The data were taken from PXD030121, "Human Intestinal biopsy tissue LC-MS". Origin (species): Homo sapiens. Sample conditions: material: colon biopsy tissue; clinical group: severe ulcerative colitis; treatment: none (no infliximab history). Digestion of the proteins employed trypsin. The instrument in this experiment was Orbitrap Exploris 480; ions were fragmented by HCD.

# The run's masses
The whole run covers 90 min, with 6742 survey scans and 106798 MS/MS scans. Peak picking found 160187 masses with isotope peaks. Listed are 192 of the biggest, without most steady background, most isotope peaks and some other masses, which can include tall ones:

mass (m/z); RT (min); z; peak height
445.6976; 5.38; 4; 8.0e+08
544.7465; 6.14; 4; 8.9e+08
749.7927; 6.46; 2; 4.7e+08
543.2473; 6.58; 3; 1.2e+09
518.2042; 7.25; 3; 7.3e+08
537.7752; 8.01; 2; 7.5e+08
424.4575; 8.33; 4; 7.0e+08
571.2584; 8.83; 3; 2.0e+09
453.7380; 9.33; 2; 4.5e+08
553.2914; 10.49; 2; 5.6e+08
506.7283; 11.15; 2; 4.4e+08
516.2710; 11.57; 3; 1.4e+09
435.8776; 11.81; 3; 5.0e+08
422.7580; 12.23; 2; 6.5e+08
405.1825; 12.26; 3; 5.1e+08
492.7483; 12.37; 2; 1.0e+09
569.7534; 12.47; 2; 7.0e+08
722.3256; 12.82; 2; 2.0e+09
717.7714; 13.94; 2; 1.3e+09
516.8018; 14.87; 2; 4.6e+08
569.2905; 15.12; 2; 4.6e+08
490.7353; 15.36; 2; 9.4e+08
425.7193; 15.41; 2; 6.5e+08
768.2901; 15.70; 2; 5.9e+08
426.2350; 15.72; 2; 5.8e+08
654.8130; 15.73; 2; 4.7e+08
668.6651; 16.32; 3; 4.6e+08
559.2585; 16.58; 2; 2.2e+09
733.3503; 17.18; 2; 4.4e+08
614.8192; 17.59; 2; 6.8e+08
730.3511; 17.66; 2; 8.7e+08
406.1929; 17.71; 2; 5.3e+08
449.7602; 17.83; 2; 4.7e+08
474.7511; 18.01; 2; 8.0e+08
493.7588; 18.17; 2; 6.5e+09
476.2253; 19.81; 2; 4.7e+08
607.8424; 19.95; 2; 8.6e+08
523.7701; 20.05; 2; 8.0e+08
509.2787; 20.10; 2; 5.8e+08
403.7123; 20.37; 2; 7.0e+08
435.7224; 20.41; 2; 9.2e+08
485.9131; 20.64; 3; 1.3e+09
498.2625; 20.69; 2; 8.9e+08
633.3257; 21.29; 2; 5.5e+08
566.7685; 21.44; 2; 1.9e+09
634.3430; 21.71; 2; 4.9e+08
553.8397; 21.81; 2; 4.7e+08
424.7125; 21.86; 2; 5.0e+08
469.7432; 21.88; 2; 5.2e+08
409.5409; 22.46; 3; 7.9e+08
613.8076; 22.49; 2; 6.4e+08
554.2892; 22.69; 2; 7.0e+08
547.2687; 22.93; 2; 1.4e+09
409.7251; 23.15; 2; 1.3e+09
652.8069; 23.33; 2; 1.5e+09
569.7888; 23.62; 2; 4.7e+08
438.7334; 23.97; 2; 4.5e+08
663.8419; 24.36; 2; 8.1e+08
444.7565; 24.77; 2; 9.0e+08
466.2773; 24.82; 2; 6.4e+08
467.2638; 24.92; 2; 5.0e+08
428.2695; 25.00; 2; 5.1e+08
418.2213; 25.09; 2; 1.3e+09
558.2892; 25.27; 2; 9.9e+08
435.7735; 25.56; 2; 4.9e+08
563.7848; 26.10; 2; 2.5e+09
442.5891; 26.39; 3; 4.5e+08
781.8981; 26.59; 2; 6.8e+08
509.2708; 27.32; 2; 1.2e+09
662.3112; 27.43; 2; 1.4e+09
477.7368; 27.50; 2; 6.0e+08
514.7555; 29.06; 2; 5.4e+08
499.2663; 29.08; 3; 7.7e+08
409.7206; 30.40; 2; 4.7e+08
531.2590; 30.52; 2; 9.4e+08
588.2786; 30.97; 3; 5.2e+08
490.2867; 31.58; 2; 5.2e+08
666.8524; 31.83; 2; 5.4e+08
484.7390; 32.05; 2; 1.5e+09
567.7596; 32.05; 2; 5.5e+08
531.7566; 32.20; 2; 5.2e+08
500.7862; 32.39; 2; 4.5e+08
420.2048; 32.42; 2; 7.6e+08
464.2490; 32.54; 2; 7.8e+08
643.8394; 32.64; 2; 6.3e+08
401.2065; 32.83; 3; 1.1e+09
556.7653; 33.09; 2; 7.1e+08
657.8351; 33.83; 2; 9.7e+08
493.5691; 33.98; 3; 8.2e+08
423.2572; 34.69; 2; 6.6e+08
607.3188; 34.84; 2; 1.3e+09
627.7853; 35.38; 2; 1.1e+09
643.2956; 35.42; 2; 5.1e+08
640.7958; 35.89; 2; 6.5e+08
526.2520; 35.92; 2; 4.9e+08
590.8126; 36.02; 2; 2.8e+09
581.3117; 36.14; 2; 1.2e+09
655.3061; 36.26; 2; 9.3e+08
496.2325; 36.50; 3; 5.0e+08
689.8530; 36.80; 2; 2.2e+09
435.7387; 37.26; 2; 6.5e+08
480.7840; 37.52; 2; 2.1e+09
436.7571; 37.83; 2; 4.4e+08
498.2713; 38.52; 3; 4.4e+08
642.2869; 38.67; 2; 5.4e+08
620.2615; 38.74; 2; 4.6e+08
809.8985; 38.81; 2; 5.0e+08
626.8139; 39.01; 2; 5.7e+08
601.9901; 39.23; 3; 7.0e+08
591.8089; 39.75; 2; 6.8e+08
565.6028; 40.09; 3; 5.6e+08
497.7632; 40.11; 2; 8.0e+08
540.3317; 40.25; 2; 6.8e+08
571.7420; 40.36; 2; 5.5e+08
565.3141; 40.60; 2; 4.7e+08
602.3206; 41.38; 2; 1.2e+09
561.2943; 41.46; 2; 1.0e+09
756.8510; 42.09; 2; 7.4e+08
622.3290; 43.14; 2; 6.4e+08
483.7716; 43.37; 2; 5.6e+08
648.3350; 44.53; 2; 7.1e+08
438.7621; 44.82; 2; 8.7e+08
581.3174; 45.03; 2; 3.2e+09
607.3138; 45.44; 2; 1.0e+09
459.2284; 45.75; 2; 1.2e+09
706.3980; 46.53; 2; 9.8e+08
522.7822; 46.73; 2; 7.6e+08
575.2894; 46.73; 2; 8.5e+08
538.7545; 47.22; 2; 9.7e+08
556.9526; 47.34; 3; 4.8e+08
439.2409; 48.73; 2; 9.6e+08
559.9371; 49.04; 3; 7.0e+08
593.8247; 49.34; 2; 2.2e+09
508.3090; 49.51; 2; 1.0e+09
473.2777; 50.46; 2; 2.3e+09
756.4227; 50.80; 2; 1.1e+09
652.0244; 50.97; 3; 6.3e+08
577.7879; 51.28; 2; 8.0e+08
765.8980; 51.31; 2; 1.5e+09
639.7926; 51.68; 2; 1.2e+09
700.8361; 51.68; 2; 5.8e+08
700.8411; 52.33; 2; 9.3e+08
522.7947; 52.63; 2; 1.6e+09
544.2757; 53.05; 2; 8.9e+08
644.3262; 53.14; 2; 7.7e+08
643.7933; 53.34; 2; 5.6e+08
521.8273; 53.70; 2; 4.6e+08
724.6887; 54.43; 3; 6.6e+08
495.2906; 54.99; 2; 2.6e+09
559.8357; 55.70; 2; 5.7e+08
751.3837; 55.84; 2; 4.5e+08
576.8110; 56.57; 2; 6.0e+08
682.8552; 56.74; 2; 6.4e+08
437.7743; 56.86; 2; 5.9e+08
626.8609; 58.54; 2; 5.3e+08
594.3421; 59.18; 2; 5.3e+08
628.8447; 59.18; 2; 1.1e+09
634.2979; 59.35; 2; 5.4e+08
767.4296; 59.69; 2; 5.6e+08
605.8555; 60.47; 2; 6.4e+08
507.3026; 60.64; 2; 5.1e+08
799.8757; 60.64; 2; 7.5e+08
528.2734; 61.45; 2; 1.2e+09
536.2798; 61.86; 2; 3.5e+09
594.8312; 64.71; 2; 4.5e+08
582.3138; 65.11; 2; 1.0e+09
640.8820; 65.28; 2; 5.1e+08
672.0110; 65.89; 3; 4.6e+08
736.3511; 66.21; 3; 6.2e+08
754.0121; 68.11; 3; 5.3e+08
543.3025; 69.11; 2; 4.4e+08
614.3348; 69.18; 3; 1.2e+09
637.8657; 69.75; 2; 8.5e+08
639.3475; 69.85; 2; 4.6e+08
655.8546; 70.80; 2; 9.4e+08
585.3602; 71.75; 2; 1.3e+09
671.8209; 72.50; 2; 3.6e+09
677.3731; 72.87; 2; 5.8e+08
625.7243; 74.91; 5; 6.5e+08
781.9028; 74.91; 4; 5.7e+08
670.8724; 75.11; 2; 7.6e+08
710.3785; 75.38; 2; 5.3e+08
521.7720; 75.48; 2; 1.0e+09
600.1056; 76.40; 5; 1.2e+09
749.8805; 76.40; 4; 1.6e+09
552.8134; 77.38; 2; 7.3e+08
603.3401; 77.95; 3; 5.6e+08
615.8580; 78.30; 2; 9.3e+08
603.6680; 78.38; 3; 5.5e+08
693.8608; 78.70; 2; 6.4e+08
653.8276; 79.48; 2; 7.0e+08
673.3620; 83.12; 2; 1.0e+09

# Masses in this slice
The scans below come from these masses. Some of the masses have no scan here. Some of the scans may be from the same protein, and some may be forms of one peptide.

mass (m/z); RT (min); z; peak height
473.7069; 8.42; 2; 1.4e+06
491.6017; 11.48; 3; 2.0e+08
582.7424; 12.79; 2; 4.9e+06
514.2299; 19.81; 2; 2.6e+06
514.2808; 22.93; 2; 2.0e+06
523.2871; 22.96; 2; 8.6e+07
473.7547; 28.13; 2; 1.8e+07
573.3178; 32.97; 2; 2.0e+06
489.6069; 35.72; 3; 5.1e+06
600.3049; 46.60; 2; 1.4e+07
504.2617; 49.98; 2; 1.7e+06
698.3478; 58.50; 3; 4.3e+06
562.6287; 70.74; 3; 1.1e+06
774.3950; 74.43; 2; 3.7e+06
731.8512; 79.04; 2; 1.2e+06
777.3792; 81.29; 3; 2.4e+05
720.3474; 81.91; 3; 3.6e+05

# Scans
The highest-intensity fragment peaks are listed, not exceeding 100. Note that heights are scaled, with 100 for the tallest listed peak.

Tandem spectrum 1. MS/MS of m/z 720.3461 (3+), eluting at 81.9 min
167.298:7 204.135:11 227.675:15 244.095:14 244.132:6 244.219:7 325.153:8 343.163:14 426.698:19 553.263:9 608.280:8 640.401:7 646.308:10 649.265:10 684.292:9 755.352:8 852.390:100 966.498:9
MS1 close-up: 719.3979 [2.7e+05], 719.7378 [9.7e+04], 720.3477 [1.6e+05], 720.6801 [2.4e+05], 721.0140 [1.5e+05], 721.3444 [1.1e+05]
Likeliest peptide: ENVIFFQQGMLPAMSFDGK (90%)
From: UDP-N-acetylhexosamine pyrophosphorylase (UAP1, Q16222)
Labelled peaks:
204.14,y2
553.26,y5
684.29,y6
755.35,y7
852.39,y8
426.70,y8^2+
244.10,b2
343.16,b3
325.15,b3-H2O
649.27,int(PAMSFD)

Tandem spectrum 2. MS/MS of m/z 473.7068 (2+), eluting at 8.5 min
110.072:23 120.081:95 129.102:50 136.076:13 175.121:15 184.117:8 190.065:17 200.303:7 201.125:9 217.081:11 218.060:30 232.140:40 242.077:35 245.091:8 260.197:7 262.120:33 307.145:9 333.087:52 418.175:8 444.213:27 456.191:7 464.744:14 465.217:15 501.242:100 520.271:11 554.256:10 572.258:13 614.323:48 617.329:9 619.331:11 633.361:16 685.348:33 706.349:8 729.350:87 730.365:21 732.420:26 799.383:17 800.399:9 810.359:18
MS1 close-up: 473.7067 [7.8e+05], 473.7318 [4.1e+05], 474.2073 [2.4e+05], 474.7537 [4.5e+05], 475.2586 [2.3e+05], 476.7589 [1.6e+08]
Likeliest peptide: GC[+57.0215]DLGPDGR (99%)
From: HLA class I histocompatibility antigen, C alpha chain (HLA-C, P10321)
Labelled peaks:
175.12,y1
232.14,y2
444.21,y4
501.24,y5
614.32,y6
729.35,y7
218.06,b2
333.09,b3
190.07,a2

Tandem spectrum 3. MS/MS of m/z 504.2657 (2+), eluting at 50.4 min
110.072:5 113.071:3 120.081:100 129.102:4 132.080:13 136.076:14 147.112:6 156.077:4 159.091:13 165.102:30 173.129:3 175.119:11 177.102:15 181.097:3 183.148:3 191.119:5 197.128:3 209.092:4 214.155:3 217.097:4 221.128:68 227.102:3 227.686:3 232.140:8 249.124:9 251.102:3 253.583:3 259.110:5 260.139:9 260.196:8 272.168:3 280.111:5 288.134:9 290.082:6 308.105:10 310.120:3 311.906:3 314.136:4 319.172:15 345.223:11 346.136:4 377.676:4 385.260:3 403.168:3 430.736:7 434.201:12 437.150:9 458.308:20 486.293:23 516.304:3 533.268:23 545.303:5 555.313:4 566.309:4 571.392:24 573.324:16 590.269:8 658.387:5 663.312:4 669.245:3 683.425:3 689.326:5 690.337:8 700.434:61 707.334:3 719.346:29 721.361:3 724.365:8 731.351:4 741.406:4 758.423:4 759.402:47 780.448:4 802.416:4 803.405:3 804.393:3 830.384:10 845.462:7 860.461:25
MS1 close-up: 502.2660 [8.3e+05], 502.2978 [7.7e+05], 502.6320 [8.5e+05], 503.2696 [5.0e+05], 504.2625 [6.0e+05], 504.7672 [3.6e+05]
Likeliest peptide: FC[+57.0215]ELLIGR (90%)
From: Ankyrin repeat domain-containing protein 17 (ANKRD17, O75179)
Labelled peaks:
175.12,y1
232.14,y2
345.22,y3
458.31,y4
571.39,y5
700.43,y6
860.46,y7
430.74,y7^2+
308.11,b2
437.15,b3
663.31,b5
280.11,a2
120.08,Imm-F

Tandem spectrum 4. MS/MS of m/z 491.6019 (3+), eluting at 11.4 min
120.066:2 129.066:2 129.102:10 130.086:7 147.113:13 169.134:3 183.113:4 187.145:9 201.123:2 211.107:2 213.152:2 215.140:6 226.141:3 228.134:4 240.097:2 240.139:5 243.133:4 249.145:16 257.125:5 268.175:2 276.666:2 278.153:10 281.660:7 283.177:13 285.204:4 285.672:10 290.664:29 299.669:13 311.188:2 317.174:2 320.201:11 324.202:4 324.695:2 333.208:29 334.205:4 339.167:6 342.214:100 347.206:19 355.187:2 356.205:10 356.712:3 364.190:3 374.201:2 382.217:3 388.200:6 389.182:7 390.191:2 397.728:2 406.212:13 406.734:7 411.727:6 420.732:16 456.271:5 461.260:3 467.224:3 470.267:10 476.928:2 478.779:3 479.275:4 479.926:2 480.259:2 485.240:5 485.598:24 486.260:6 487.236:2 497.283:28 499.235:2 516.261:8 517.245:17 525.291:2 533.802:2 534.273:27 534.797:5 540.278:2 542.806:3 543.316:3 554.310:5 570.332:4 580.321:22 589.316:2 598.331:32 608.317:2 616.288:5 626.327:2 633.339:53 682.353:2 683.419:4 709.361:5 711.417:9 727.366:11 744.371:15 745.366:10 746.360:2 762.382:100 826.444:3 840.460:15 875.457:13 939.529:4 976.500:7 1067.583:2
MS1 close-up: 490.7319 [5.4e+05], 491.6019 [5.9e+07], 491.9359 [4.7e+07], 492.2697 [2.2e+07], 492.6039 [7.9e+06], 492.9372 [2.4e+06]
Likeliest peptide: RKPDTIEVQQMK (99%)
From: Moesin (MSN, P26038) (or a close relative)
Labelled peaks:
147.11,y1
278.15,y2
406.21,y3
534.27,y4
633.34,y5
317.17,y5^2+
762.38,y6
285.20,b2
497.28,b4
249.15,b4^2+
598.33,b5
299.67,b5^2+
711.42,b6
840.46,b7
420.73,b7^2+
939.53,b8
470.27,b8^2+
1067.58,b9
129.10,y1-H2O
130.09,y1-NH3
388.20,y3-H2O
389.18,y3-NH3
516.26,y4-H2O
517.25,y4-NH3
744.37,y6-H2O
268.18,b2-NH3
479.28,b4-H2O
480.26,b4-NH3
240.14,b4-H2O^2+
580.32,b5-H2O
290.66,b5-H2O^2+
347.21,b6-H2O^2+
411.73,b7-H2O^2+
461.26,b8-H2O^2+
525.29,b9-H2O^2+
589.32,b10-H2O^2+
570.33,a5
683.42,a6
485.60,prec-H2O^3+
187.15,int(TI-CO)
215.14,int(TI)
228.13,int(VQ)
243.13,int(IE)
257.13,int(QQ)
487.24,int(VQQM)

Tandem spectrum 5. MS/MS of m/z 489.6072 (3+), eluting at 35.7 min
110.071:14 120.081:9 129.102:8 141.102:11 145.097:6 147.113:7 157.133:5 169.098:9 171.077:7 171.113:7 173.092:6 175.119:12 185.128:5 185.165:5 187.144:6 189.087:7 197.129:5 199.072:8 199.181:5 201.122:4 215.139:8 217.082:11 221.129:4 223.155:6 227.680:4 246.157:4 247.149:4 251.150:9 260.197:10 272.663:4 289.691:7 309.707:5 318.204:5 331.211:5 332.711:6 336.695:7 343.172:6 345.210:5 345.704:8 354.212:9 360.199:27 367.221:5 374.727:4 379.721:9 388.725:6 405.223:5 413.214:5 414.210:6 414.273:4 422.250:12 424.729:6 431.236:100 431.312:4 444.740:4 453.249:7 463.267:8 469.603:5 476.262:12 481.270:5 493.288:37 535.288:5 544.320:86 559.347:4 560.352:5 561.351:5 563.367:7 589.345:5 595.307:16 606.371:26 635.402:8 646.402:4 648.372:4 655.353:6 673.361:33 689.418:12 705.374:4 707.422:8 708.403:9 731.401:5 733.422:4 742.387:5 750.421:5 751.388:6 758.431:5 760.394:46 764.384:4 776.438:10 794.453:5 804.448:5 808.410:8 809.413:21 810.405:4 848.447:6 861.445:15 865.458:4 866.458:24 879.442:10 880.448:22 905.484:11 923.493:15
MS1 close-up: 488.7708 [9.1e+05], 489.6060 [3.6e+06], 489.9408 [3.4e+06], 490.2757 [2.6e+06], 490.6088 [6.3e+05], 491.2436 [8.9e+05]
Likeliest peptide: HLK[+43.0058]ALTSELANAR (90%)
From: Moesin (MSN, P26038)
Labelled peaks:
175.12,y1
246.16,y2
360.20,y3
431.24,y4
544.32,y5
272.66,y5^2+
673.36,y6
760.39,y7
861.45,y8
251.15,b2
422.25,b3
493.29,b4
247.15,b4^2+
606.37,b5
707.42,b6
354.21,b6^2+
794.45,b7
923.49,b8
343.17,y3-NH3
414.21,y4-NH3
655.35,y6-H2O
742.39,y7-H2O
405.22,b3-NH3
476.26,b4-NH3
589.35,b5-NH3
345.21,b6-H2O^2+
345.70,b6-NH3^2+
776.44,b7-H2O
388.73,b7-H2O^2+
905.48,b8-H2O
453.25,b8-H2O^2+
223.16,a2
157.13,int(AL-CO)
171.08,int(TS-H2O)
185.13,int(AL)
187.14,int(LT-CO)
189.09,int(TS)
197.13,int(LT-H2O)
199.07,int(SE-H2O)
215.14,int(LT)
217.08,int(SE)
110.07,Imm-H

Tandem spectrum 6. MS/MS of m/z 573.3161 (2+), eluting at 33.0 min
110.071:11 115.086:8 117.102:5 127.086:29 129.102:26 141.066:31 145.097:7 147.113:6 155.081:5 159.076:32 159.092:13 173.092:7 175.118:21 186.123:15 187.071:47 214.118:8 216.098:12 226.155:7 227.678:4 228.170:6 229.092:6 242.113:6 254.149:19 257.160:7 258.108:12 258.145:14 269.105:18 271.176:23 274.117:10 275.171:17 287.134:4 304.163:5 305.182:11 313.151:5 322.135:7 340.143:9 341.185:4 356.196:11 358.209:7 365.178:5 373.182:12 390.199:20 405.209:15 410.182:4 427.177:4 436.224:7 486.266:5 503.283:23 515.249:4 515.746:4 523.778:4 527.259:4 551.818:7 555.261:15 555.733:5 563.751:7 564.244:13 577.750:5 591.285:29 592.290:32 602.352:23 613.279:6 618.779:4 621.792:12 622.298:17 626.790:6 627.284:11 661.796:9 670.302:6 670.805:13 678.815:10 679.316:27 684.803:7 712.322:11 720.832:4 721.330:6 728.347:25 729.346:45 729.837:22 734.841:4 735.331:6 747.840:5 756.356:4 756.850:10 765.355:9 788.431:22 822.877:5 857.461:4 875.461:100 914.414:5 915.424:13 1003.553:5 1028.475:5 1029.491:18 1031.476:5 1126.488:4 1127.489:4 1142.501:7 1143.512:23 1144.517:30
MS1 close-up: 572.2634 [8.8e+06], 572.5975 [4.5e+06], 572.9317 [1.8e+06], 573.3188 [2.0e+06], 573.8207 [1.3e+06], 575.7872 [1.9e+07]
Likeliest peptide: VK[+43.0058]SWVIDQK (90%)
From: Obg-like ATPase 1 (OLA1, Q9NTK5)
Labelled peaks:
147.11,y1
275.17,y2
390.20,y3
503.28,y4
602.35,y5
788.43,y6
875.46,y7
271.18,b2
358.21,b3
129.10,y1-H2O
257.16,y2-H2O
258.15,y2-NH3
254.15,b2-NH3
341.19,b3-NH3
527.26,b4-NH3
159.09,Imm-W

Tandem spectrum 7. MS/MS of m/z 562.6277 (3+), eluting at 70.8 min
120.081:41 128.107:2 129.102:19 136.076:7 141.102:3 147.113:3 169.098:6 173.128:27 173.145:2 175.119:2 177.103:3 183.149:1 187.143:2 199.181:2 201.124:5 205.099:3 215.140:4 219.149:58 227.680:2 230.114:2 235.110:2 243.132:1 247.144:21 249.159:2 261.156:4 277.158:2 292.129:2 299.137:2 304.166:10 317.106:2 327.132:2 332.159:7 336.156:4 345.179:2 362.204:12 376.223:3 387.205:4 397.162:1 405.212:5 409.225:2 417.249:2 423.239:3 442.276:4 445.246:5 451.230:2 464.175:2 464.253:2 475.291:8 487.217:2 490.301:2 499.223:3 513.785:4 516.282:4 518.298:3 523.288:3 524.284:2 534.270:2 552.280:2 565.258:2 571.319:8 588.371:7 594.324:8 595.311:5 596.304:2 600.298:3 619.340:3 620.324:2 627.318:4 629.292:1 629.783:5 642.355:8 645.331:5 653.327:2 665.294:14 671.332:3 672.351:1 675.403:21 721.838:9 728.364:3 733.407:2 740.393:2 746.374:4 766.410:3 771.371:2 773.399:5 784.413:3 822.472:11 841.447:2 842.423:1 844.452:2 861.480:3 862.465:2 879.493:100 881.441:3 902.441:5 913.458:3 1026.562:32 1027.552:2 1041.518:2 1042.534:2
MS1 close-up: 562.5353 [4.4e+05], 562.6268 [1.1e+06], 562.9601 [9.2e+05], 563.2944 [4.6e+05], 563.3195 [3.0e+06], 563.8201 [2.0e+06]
Likeliest peptide: TQEQLALEMAELT[-18.0106]AR (35%)
From: Moesin (MSN, P26038), if the peptide is right
Labelled peaks:
175.12,y1
442.28,y4
571.32,y5
642.36,y6
773.40,y7
387.21,y7^2+
902.44,y8
230.11,b2
487.22,b4
600.30,b5
671.33,b6
784.41,b7
913.46,b8
277.16,y5-H2O^2+
653.33,b6-H2O
766.41,b7-H2O

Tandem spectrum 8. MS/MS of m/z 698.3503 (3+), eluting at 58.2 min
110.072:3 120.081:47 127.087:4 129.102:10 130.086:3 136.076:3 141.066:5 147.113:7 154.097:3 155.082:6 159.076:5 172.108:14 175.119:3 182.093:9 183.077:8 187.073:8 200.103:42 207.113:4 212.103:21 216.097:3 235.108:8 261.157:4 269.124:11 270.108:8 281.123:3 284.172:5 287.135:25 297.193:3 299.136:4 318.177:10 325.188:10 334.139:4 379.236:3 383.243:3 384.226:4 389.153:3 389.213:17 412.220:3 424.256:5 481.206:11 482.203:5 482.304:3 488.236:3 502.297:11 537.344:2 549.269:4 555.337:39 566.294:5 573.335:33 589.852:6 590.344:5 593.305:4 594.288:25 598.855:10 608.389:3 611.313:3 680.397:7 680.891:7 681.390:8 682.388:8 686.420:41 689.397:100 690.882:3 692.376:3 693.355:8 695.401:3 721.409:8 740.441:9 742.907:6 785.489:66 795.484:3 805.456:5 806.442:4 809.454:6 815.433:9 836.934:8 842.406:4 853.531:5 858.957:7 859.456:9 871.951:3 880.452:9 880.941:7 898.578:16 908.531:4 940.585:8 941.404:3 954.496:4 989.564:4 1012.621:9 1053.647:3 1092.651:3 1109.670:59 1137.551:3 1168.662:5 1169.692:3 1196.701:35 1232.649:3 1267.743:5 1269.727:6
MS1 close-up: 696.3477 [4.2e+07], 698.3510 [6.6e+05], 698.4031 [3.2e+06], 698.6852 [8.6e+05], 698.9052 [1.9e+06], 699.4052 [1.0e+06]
Likeliest peptide: ADFSGMSQTDLSLSK[+43.0058]VVHK (40%)
From: Serpin B6 (SERPINB6, P35237), if the peptide is right
Labelled peaks:
147.11,y1
284.17,y2
383.24,y3
482.30,y4
740.44,y6
853.53,y7
1053.65,y9
1168.66,y10
1269.73,y11
742.91,y13^2+
836.93,y15^2+
880.45,y16^2+
187.07,b2
334.14,b3
129.10,y1-H2O
130.09,y1-NH3
690.88,y12-NH3^2+
871.95,y16-NH3^2+
159.08,a2
110.07,Imm-H
120.08,Imm-F

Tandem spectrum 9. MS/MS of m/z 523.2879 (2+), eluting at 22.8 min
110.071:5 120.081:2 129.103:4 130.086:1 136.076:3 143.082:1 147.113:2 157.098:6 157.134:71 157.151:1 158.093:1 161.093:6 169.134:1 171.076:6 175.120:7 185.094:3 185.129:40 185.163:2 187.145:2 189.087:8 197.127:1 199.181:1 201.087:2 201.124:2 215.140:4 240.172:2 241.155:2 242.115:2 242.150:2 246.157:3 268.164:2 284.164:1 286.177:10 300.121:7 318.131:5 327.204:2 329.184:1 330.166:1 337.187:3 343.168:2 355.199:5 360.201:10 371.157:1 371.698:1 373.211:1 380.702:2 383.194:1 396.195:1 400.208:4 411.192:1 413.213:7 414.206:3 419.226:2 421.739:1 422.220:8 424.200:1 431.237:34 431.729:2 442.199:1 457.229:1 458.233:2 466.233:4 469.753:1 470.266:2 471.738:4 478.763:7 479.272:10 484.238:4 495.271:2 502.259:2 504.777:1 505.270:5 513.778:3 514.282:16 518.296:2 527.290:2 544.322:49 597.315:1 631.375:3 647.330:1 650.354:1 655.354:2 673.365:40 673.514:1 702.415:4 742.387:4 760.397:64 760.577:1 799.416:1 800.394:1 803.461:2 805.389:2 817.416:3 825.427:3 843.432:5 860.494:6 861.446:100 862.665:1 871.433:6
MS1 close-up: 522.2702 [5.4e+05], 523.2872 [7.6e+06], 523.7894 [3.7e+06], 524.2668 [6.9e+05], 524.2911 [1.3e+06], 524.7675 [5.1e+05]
Against scan 5, this peptide measures about 421.24 Da lighter. The peaks in common include scan 5's y1, y2, y3, y4, y5, y6, y7 and y8. Moved by the same mass: that scan's b5 to 185.13 (b2 here), b6 to 286.18 (b3 here), b7 to 373.21 (b4 here).
Likeliest peptide: ALTSELANAR (99%)
From: Moesin (MSN, P26038)
Labelled peaks:
175.12,y1
246.16,y2
360.20,y3
431.24,y4
544.32,y5
673.37,y6
337.19,y6^2+
760.40,y7
380.70,y7^2+
861.45,y8
185.13,b2
286.18,b3
373.21,b4
158.09,y1-NH3
527.29,y5-NH3
655.35,y6-H2O
742.39,y7-H2O
371.70,y7-H2O^2+
843.43,y8-H2O
422.22,y8-H2O^2+
478.76,y9-H2O^2+
268.16,b3-H2O
355.20,b4-H2O
484.24,b5-H2O
157.13,a2
514.28,prec-H2O^2+
161.09,int(TS-CO)
171.08,int(TS-H2O)
187.15,int(LT-CO)
189.09,int(TS)
197.13,int(LT-H2O)
215.14,int(LT)
300.12,int(TSE-H2O)
318.13,int(TSE)
330.17,int(SEL)

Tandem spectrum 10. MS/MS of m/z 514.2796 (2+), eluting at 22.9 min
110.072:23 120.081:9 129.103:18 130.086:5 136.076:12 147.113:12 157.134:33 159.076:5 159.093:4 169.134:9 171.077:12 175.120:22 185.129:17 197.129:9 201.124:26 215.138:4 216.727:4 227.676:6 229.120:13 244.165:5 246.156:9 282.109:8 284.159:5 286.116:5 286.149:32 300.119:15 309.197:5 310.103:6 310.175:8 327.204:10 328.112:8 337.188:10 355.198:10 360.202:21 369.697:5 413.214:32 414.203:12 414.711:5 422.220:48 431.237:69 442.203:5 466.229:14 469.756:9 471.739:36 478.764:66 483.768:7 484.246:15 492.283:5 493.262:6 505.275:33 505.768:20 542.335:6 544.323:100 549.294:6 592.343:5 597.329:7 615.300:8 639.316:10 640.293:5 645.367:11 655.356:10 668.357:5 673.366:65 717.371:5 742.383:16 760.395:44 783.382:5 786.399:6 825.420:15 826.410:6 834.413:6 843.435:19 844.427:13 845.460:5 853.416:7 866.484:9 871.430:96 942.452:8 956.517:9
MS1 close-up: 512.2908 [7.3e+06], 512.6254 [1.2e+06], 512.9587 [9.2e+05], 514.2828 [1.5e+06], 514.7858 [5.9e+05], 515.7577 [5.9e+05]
Relative to scan 9, the neutral mass is about 18.02 Da lighter. The peaks in common include that scan's y1, y2, y3, y4, y5, y6, y6^2+ and y7. Moved by the same mass: scan 9's b4 to 355.20, y8 to 843.44.
Likeliest peptide: ALT[-18.0106]SELANAR (85%); ALTS[-18.0106]ELANAR (5%)
The peaks do not settle the modification site.
From: Moesin (MSN, P26038)
Labelled peaks (first sequence):
175.12,y1
246.16,y2
360.20,y3
431.24,y4
544.32,y5
673.37,y6
337.19,y6^2+
760.40,y7
843.44,y8
422.22,y8^2+
956.52,y9
478.76,y9^2+
185.13,b2
355.20,b4
484.25,b5
597.33,b6
668.36,b7
655.36,y6-H2O
742.38,y7-H2O
825.42,y8-H2O
826.41,y8-NH3
413.21,y8-H2O^2+
469.76,y9-H2O^2+
466.23,b5-H2O
157.13,a2
327.20,a4
505.28,prec-H2O^2+
505.77,prec-NH3^2+
169.13,int(LT[-18.0106]-CO)
171.08,int(T[-18.0106]S)
197.13,int(LT[-18.0106])
282.11,int(T[-18.0106]SE-H2O)
284.16,int(LT[-18.0106]S)
300.12,int(T[-18.0106]SE)

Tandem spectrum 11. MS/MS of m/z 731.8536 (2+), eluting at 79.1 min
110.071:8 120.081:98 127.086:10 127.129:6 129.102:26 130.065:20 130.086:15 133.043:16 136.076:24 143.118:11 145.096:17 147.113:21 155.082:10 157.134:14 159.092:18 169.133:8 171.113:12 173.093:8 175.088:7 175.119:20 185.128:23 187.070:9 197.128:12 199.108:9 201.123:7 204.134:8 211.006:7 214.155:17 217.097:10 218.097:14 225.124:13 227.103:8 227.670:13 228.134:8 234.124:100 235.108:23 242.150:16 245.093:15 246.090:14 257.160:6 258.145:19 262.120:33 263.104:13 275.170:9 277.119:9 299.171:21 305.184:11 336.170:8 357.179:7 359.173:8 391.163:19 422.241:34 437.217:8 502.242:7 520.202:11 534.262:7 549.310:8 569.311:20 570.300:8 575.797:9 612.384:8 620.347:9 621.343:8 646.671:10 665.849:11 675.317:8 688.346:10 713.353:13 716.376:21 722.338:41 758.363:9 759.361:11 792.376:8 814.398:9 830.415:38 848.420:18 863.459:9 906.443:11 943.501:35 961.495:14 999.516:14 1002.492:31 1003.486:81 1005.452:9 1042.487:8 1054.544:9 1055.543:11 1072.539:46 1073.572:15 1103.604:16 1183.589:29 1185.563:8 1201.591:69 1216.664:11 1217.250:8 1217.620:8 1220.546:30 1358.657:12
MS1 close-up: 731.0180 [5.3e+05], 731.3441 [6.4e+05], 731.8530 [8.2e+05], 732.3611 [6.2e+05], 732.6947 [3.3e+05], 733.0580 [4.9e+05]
Likeliest peptide: NFEELNFFFQK (99%)
From: UDP-N-acetylhexosamine pyrophosphorylase (UAP1, Q16222)
Labelled peaks:
147.11,y1
275.17,y2
422.24,y3
569.31,y4
716.38,y5
830.42,y6
943.50,y7
1072.54,y8
1201.59,y9
262.12,b2
391.16,b3
520.20,b4
129.10,y1-H2O
130.09,y1-NH3
257.16,y2-H2O
258.15,y2-NH3
1054.54,y8-H2O
1183.59,y9-H2O
245.09,b2-NH3
234.12,a2
357.18,int(ELN)
120.08,Imm-F
1055.54,y8-H2O isotope

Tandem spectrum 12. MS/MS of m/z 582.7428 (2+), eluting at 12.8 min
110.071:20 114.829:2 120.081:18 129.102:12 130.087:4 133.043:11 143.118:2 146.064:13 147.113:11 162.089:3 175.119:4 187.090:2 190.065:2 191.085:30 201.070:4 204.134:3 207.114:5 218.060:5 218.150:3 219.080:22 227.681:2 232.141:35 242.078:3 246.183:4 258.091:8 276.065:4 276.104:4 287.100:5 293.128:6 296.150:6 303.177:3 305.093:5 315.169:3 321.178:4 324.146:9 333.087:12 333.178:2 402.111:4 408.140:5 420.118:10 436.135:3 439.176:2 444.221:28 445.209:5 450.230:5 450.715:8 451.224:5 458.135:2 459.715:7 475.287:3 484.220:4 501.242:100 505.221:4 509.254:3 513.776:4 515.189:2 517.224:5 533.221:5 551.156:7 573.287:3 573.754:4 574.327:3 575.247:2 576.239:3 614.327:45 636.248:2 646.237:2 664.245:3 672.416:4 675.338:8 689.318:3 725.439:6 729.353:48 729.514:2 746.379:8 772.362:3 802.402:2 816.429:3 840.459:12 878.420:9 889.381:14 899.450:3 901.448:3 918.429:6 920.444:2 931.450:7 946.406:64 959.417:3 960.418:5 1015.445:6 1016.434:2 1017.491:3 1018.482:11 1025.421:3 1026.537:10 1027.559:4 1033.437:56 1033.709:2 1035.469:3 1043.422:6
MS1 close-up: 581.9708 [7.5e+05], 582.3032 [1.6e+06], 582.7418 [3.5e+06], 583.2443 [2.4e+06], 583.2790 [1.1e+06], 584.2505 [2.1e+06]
Relative to scan 2, the neutral mass is about 218.07 Da heavier. Shared peaks include scan 2's y1, y2, y4, y5, y6 and y7. Shifted by that mass: that scan's b2 to 436.14 (b4 here), b3 to 551.16 (b5 here).
Likeliest peptide: MSGC[+57.0215]DLGPDGR (99%)
From: HLA class I histocompatibility antigen, C alpha chain (HLA-C, P10321)
Labelled peaks:
175.12,y1
232.14,y2
444.22,y4
501.24,y5
614.33,y6
729.35,y7
889.38,y8
946.41,y9
1033.44,y10
517.22,y10^2+
219.08,b2
276.10,b3
436.14,b4
551.16,b5
664.25,b6
484.22,y5-NH3
201.07,b2-H2O
258.09,b3-H2O
646.24,b6-H2O
191.09,a2
408.14,a4
636.25,a6
190.07,int(GC[+57.0215]-CO)
218.06,int(GC[+57.0215])
276.07,int(C[+57.0215]D)
305.09,int(SGC[+57.0215])
333.09,int(GC[+57.0215]D)
420.12,int(SGC[+57.0215]D)
133.04,Imm-C(cam)

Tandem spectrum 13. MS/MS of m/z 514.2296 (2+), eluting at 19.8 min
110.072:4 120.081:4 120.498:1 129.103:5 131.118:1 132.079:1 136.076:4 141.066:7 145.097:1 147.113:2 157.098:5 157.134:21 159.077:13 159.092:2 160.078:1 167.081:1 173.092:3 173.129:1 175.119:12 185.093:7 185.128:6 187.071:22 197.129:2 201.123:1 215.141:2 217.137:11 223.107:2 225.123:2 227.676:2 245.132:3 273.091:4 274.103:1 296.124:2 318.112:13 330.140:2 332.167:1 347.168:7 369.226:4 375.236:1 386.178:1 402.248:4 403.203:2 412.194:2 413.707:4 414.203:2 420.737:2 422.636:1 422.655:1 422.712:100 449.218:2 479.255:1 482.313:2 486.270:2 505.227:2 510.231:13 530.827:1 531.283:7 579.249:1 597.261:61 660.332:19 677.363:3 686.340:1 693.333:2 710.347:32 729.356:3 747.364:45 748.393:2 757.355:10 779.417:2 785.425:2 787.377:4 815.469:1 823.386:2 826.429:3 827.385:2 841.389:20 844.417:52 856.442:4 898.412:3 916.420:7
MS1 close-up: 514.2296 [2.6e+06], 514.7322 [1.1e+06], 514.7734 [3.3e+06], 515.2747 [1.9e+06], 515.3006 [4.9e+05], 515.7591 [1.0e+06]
Likeliest peptide: GEMLSYGDR (99%)
From: Queuosine 5'-phosphate N-glycosylase/hydrolase (QNG1, Q5T6V5)
Labelled peaks:
175.12,y1
347.17,y3
510.23,y4
597.26,y5
710.35,y6
841.39,y7
187.07,b2
318.11,b3
330.14,y3-NH3
579.25,y5-H2O
412.19,y7-H2O^2+
159.08,a2
505.23,prec-H2O^2+
332.17,int(MLS)
136.08,Imm-Y
160.08,a2 isotope
Probable second peptide in the scan: ALPSEELNR, 2+, precursor 514.77. Ions: b2 185.13, y3 402.25, y5 660.33, y6 747.36, y7 844.42

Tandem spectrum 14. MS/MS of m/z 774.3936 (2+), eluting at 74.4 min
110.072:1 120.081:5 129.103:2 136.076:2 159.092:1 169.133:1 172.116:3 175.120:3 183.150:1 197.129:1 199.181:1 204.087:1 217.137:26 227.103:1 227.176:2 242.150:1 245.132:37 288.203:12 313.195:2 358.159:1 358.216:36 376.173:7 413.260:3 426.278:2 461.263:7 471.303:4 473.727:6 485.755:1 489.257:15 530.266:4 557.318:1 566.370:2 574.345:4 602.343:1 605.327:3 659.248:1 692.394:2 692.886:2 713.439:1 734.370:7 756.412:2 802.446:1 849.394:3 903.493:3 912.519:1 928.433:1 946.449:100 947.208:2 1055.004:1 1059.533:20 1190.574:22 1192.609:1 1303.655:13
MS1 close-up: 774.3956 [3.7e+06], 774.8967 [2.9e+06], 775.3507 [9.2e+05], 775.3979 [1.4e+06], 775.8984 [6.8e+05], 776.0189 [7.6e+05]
Likeliest peptide: MIIMLPDETTDLR (99%)
From: Serpin B6 (SERPINB6, P35237)
Labelled peaks:
175.12,y1
288.20,y2
605.33,y5
734.37,y6
849.39,y7
946.45,y8
473.73,y8^2+
1059.53,y9
530.27,y9^2+
1190.57,y10
1303.66,y11
245.13,b2
358.22,b3
489.26,b4
602.34,b5
928.43,y8-H2O
217.14,a2
461.26,a4
574.35,a5
199.18,int(II-CO)
227.18,int(II)
471.30,int(IIML)
659.25,int(PDETTD)

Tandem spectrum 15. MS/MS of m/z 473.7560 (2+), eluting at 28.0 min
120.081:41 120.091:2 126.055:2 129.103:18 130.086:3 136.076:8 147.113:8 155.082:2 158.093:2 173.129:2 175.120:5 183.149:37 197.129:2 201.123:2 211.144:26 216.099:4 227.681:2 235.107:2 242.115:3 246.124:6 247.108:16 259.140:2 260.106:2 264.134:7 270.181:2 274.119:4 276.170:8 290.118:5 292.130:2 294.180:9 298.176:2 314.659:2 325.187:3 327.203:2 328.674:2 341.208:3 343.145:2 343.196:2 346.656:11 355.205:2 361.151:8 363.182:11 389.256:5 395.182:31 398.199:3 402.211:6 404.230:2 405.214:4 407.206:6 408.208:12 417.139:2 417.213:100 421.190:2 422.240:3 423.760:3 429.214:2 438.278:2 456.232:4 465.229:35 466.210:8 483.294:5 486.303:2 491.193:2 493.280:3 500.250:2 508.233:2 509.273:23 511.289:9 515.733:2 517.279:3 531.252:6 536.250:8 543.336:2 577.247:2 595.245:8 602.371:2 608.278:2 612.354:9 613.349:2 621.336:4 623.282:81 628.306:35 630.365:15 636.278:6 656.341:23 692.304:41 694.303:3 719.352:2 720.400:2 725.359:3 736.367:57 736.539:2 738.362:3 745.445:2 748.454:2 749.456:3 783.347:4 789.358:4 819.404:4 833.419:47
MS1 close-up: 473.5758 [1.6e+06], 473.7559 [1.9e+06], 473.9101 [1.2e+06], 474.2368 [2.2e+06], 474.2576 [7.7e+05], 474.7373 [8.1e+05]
Likeliest peptide: IPLSEMTR (99%)
From: Selenoprotein M (SELENOM, Q8WWX9)
Labelled peaks:
175.12,y1
276.17,y2
407.21,y3
536.25,y4
623.28,y5
736.37,y6
833.42,y7
417.21,y7^2+
211.14,b2
158.09,y1-NH3
259.14,y2-NH3
408.21,y7-H2O^2+
183.15,a2
173.13,int(LS-CO)
201.12,int(LS)
298.18,int(PLS)
Probable second peptide in the scan: FKIPGSPPESM[+15.9949]GR, 3+, precursor 473.57. Ions: b3 389.26, y4 466.21, b6 630.37, y6 692.30, y7 789.36

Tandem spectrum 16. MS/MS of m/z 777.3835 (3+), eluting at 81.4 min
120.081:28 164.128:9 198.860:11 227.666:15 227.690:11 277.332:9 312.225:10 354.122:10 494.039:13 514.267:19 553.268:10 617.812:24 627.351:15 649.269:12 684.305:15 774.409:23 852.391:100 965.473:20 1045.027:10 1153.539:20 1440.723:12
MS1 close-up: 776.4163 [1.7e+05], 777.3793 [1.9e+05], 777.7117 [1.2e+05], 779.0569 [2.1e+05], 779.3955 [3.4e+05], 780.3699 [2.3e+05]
Likeliest peptide: [+43.0058]-KENVIFFQQGMLPAMSFDGK (20%); K[+43.0058]ENVIFFQQGMLPAMSFDGK (15%)
The peaks do not settle the modification site.
From: UDP-N-acetylhexosamine pyrophosphorylase (UAP1, Q16222), if the peptide is right
Labelled peaks (first sequence):
553.27,y5
684.31,y6
852.39,y8
965.47,y9
1153.54,y11
514.27,b4
627.35,b5
774.41,b6
617.81,b10^2+
649.27,int(PAMSFD)
120.08,Imm-F

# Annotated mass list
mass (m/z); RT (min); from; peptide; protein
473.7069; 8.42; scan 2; GC[+57.0215]DLGPDGR; HLA-C
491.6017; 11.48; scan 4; RKPDTIEVQQMK; MSN (or a close relative)
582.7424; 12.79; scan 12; MSGC[+57.0215]DLGPDGR; HLA-C
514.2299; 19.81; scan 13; GEMLSYGDR; QNG1
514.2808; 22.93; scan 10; ALT[-18.0106]SELANAR (site uncertain); MSN
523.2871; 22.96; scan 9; ALTSELANAR; MSN
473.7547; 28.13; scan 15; IPLSEMTR; SELENOM
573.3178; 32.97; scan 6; VK[+43.0058]SWVIDQK; OLA1
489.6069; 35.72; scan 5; HLK[+43.0058]ALTSELANAR; MSN
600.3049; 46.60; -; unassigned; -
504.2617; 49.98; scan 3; FC[+57.0215]ELLIGR; ANKRD17
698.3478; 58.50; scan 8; ADFSGMSQTDLSLSK[+43.0058]VVHK (only a guess); SERPINB6, if the peptide is right
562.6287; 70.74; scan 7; TQEQLALEMAELT[-18.0106]AR (only a guess); MSN, if the peptide is right
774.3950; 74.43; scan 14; MIIMLPDETTDLR; SERPINB6
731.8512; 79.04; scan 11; NFEELNFFFQK; UAP1
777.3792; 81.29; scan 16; [+43.0058]-KENVIFFQQGMLPAMSFDGK (only a guess); UAP1, if the peptide is right
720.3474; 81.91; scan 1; ENVIFFQQGMLPAMSFDGK; UAP1

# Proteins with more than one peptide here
- Scans 1 and 11: 2 peptides of UDP-N-acetylhexosamine pyrophosphorylase (UAP1, Q16222). These scans cover residues 41-51 and 189-207 of its 522 residues. Scan 16 may belong here too.
- Scans 2 and 12: 2 peptides of HLA class I histocompatibility antigen, C alpha chain (HLA-C, P10321). These scans cover residues 122-132 of its 366 residues.
- Scans 4, 5, 9 and 10: 3 peptides of Moesin (MSN, P26038). These scans cover residues 295-306 and 521-533 of its 577 residues. 1 of the peptides could also come from a close relative. Scan 7 may belong here too.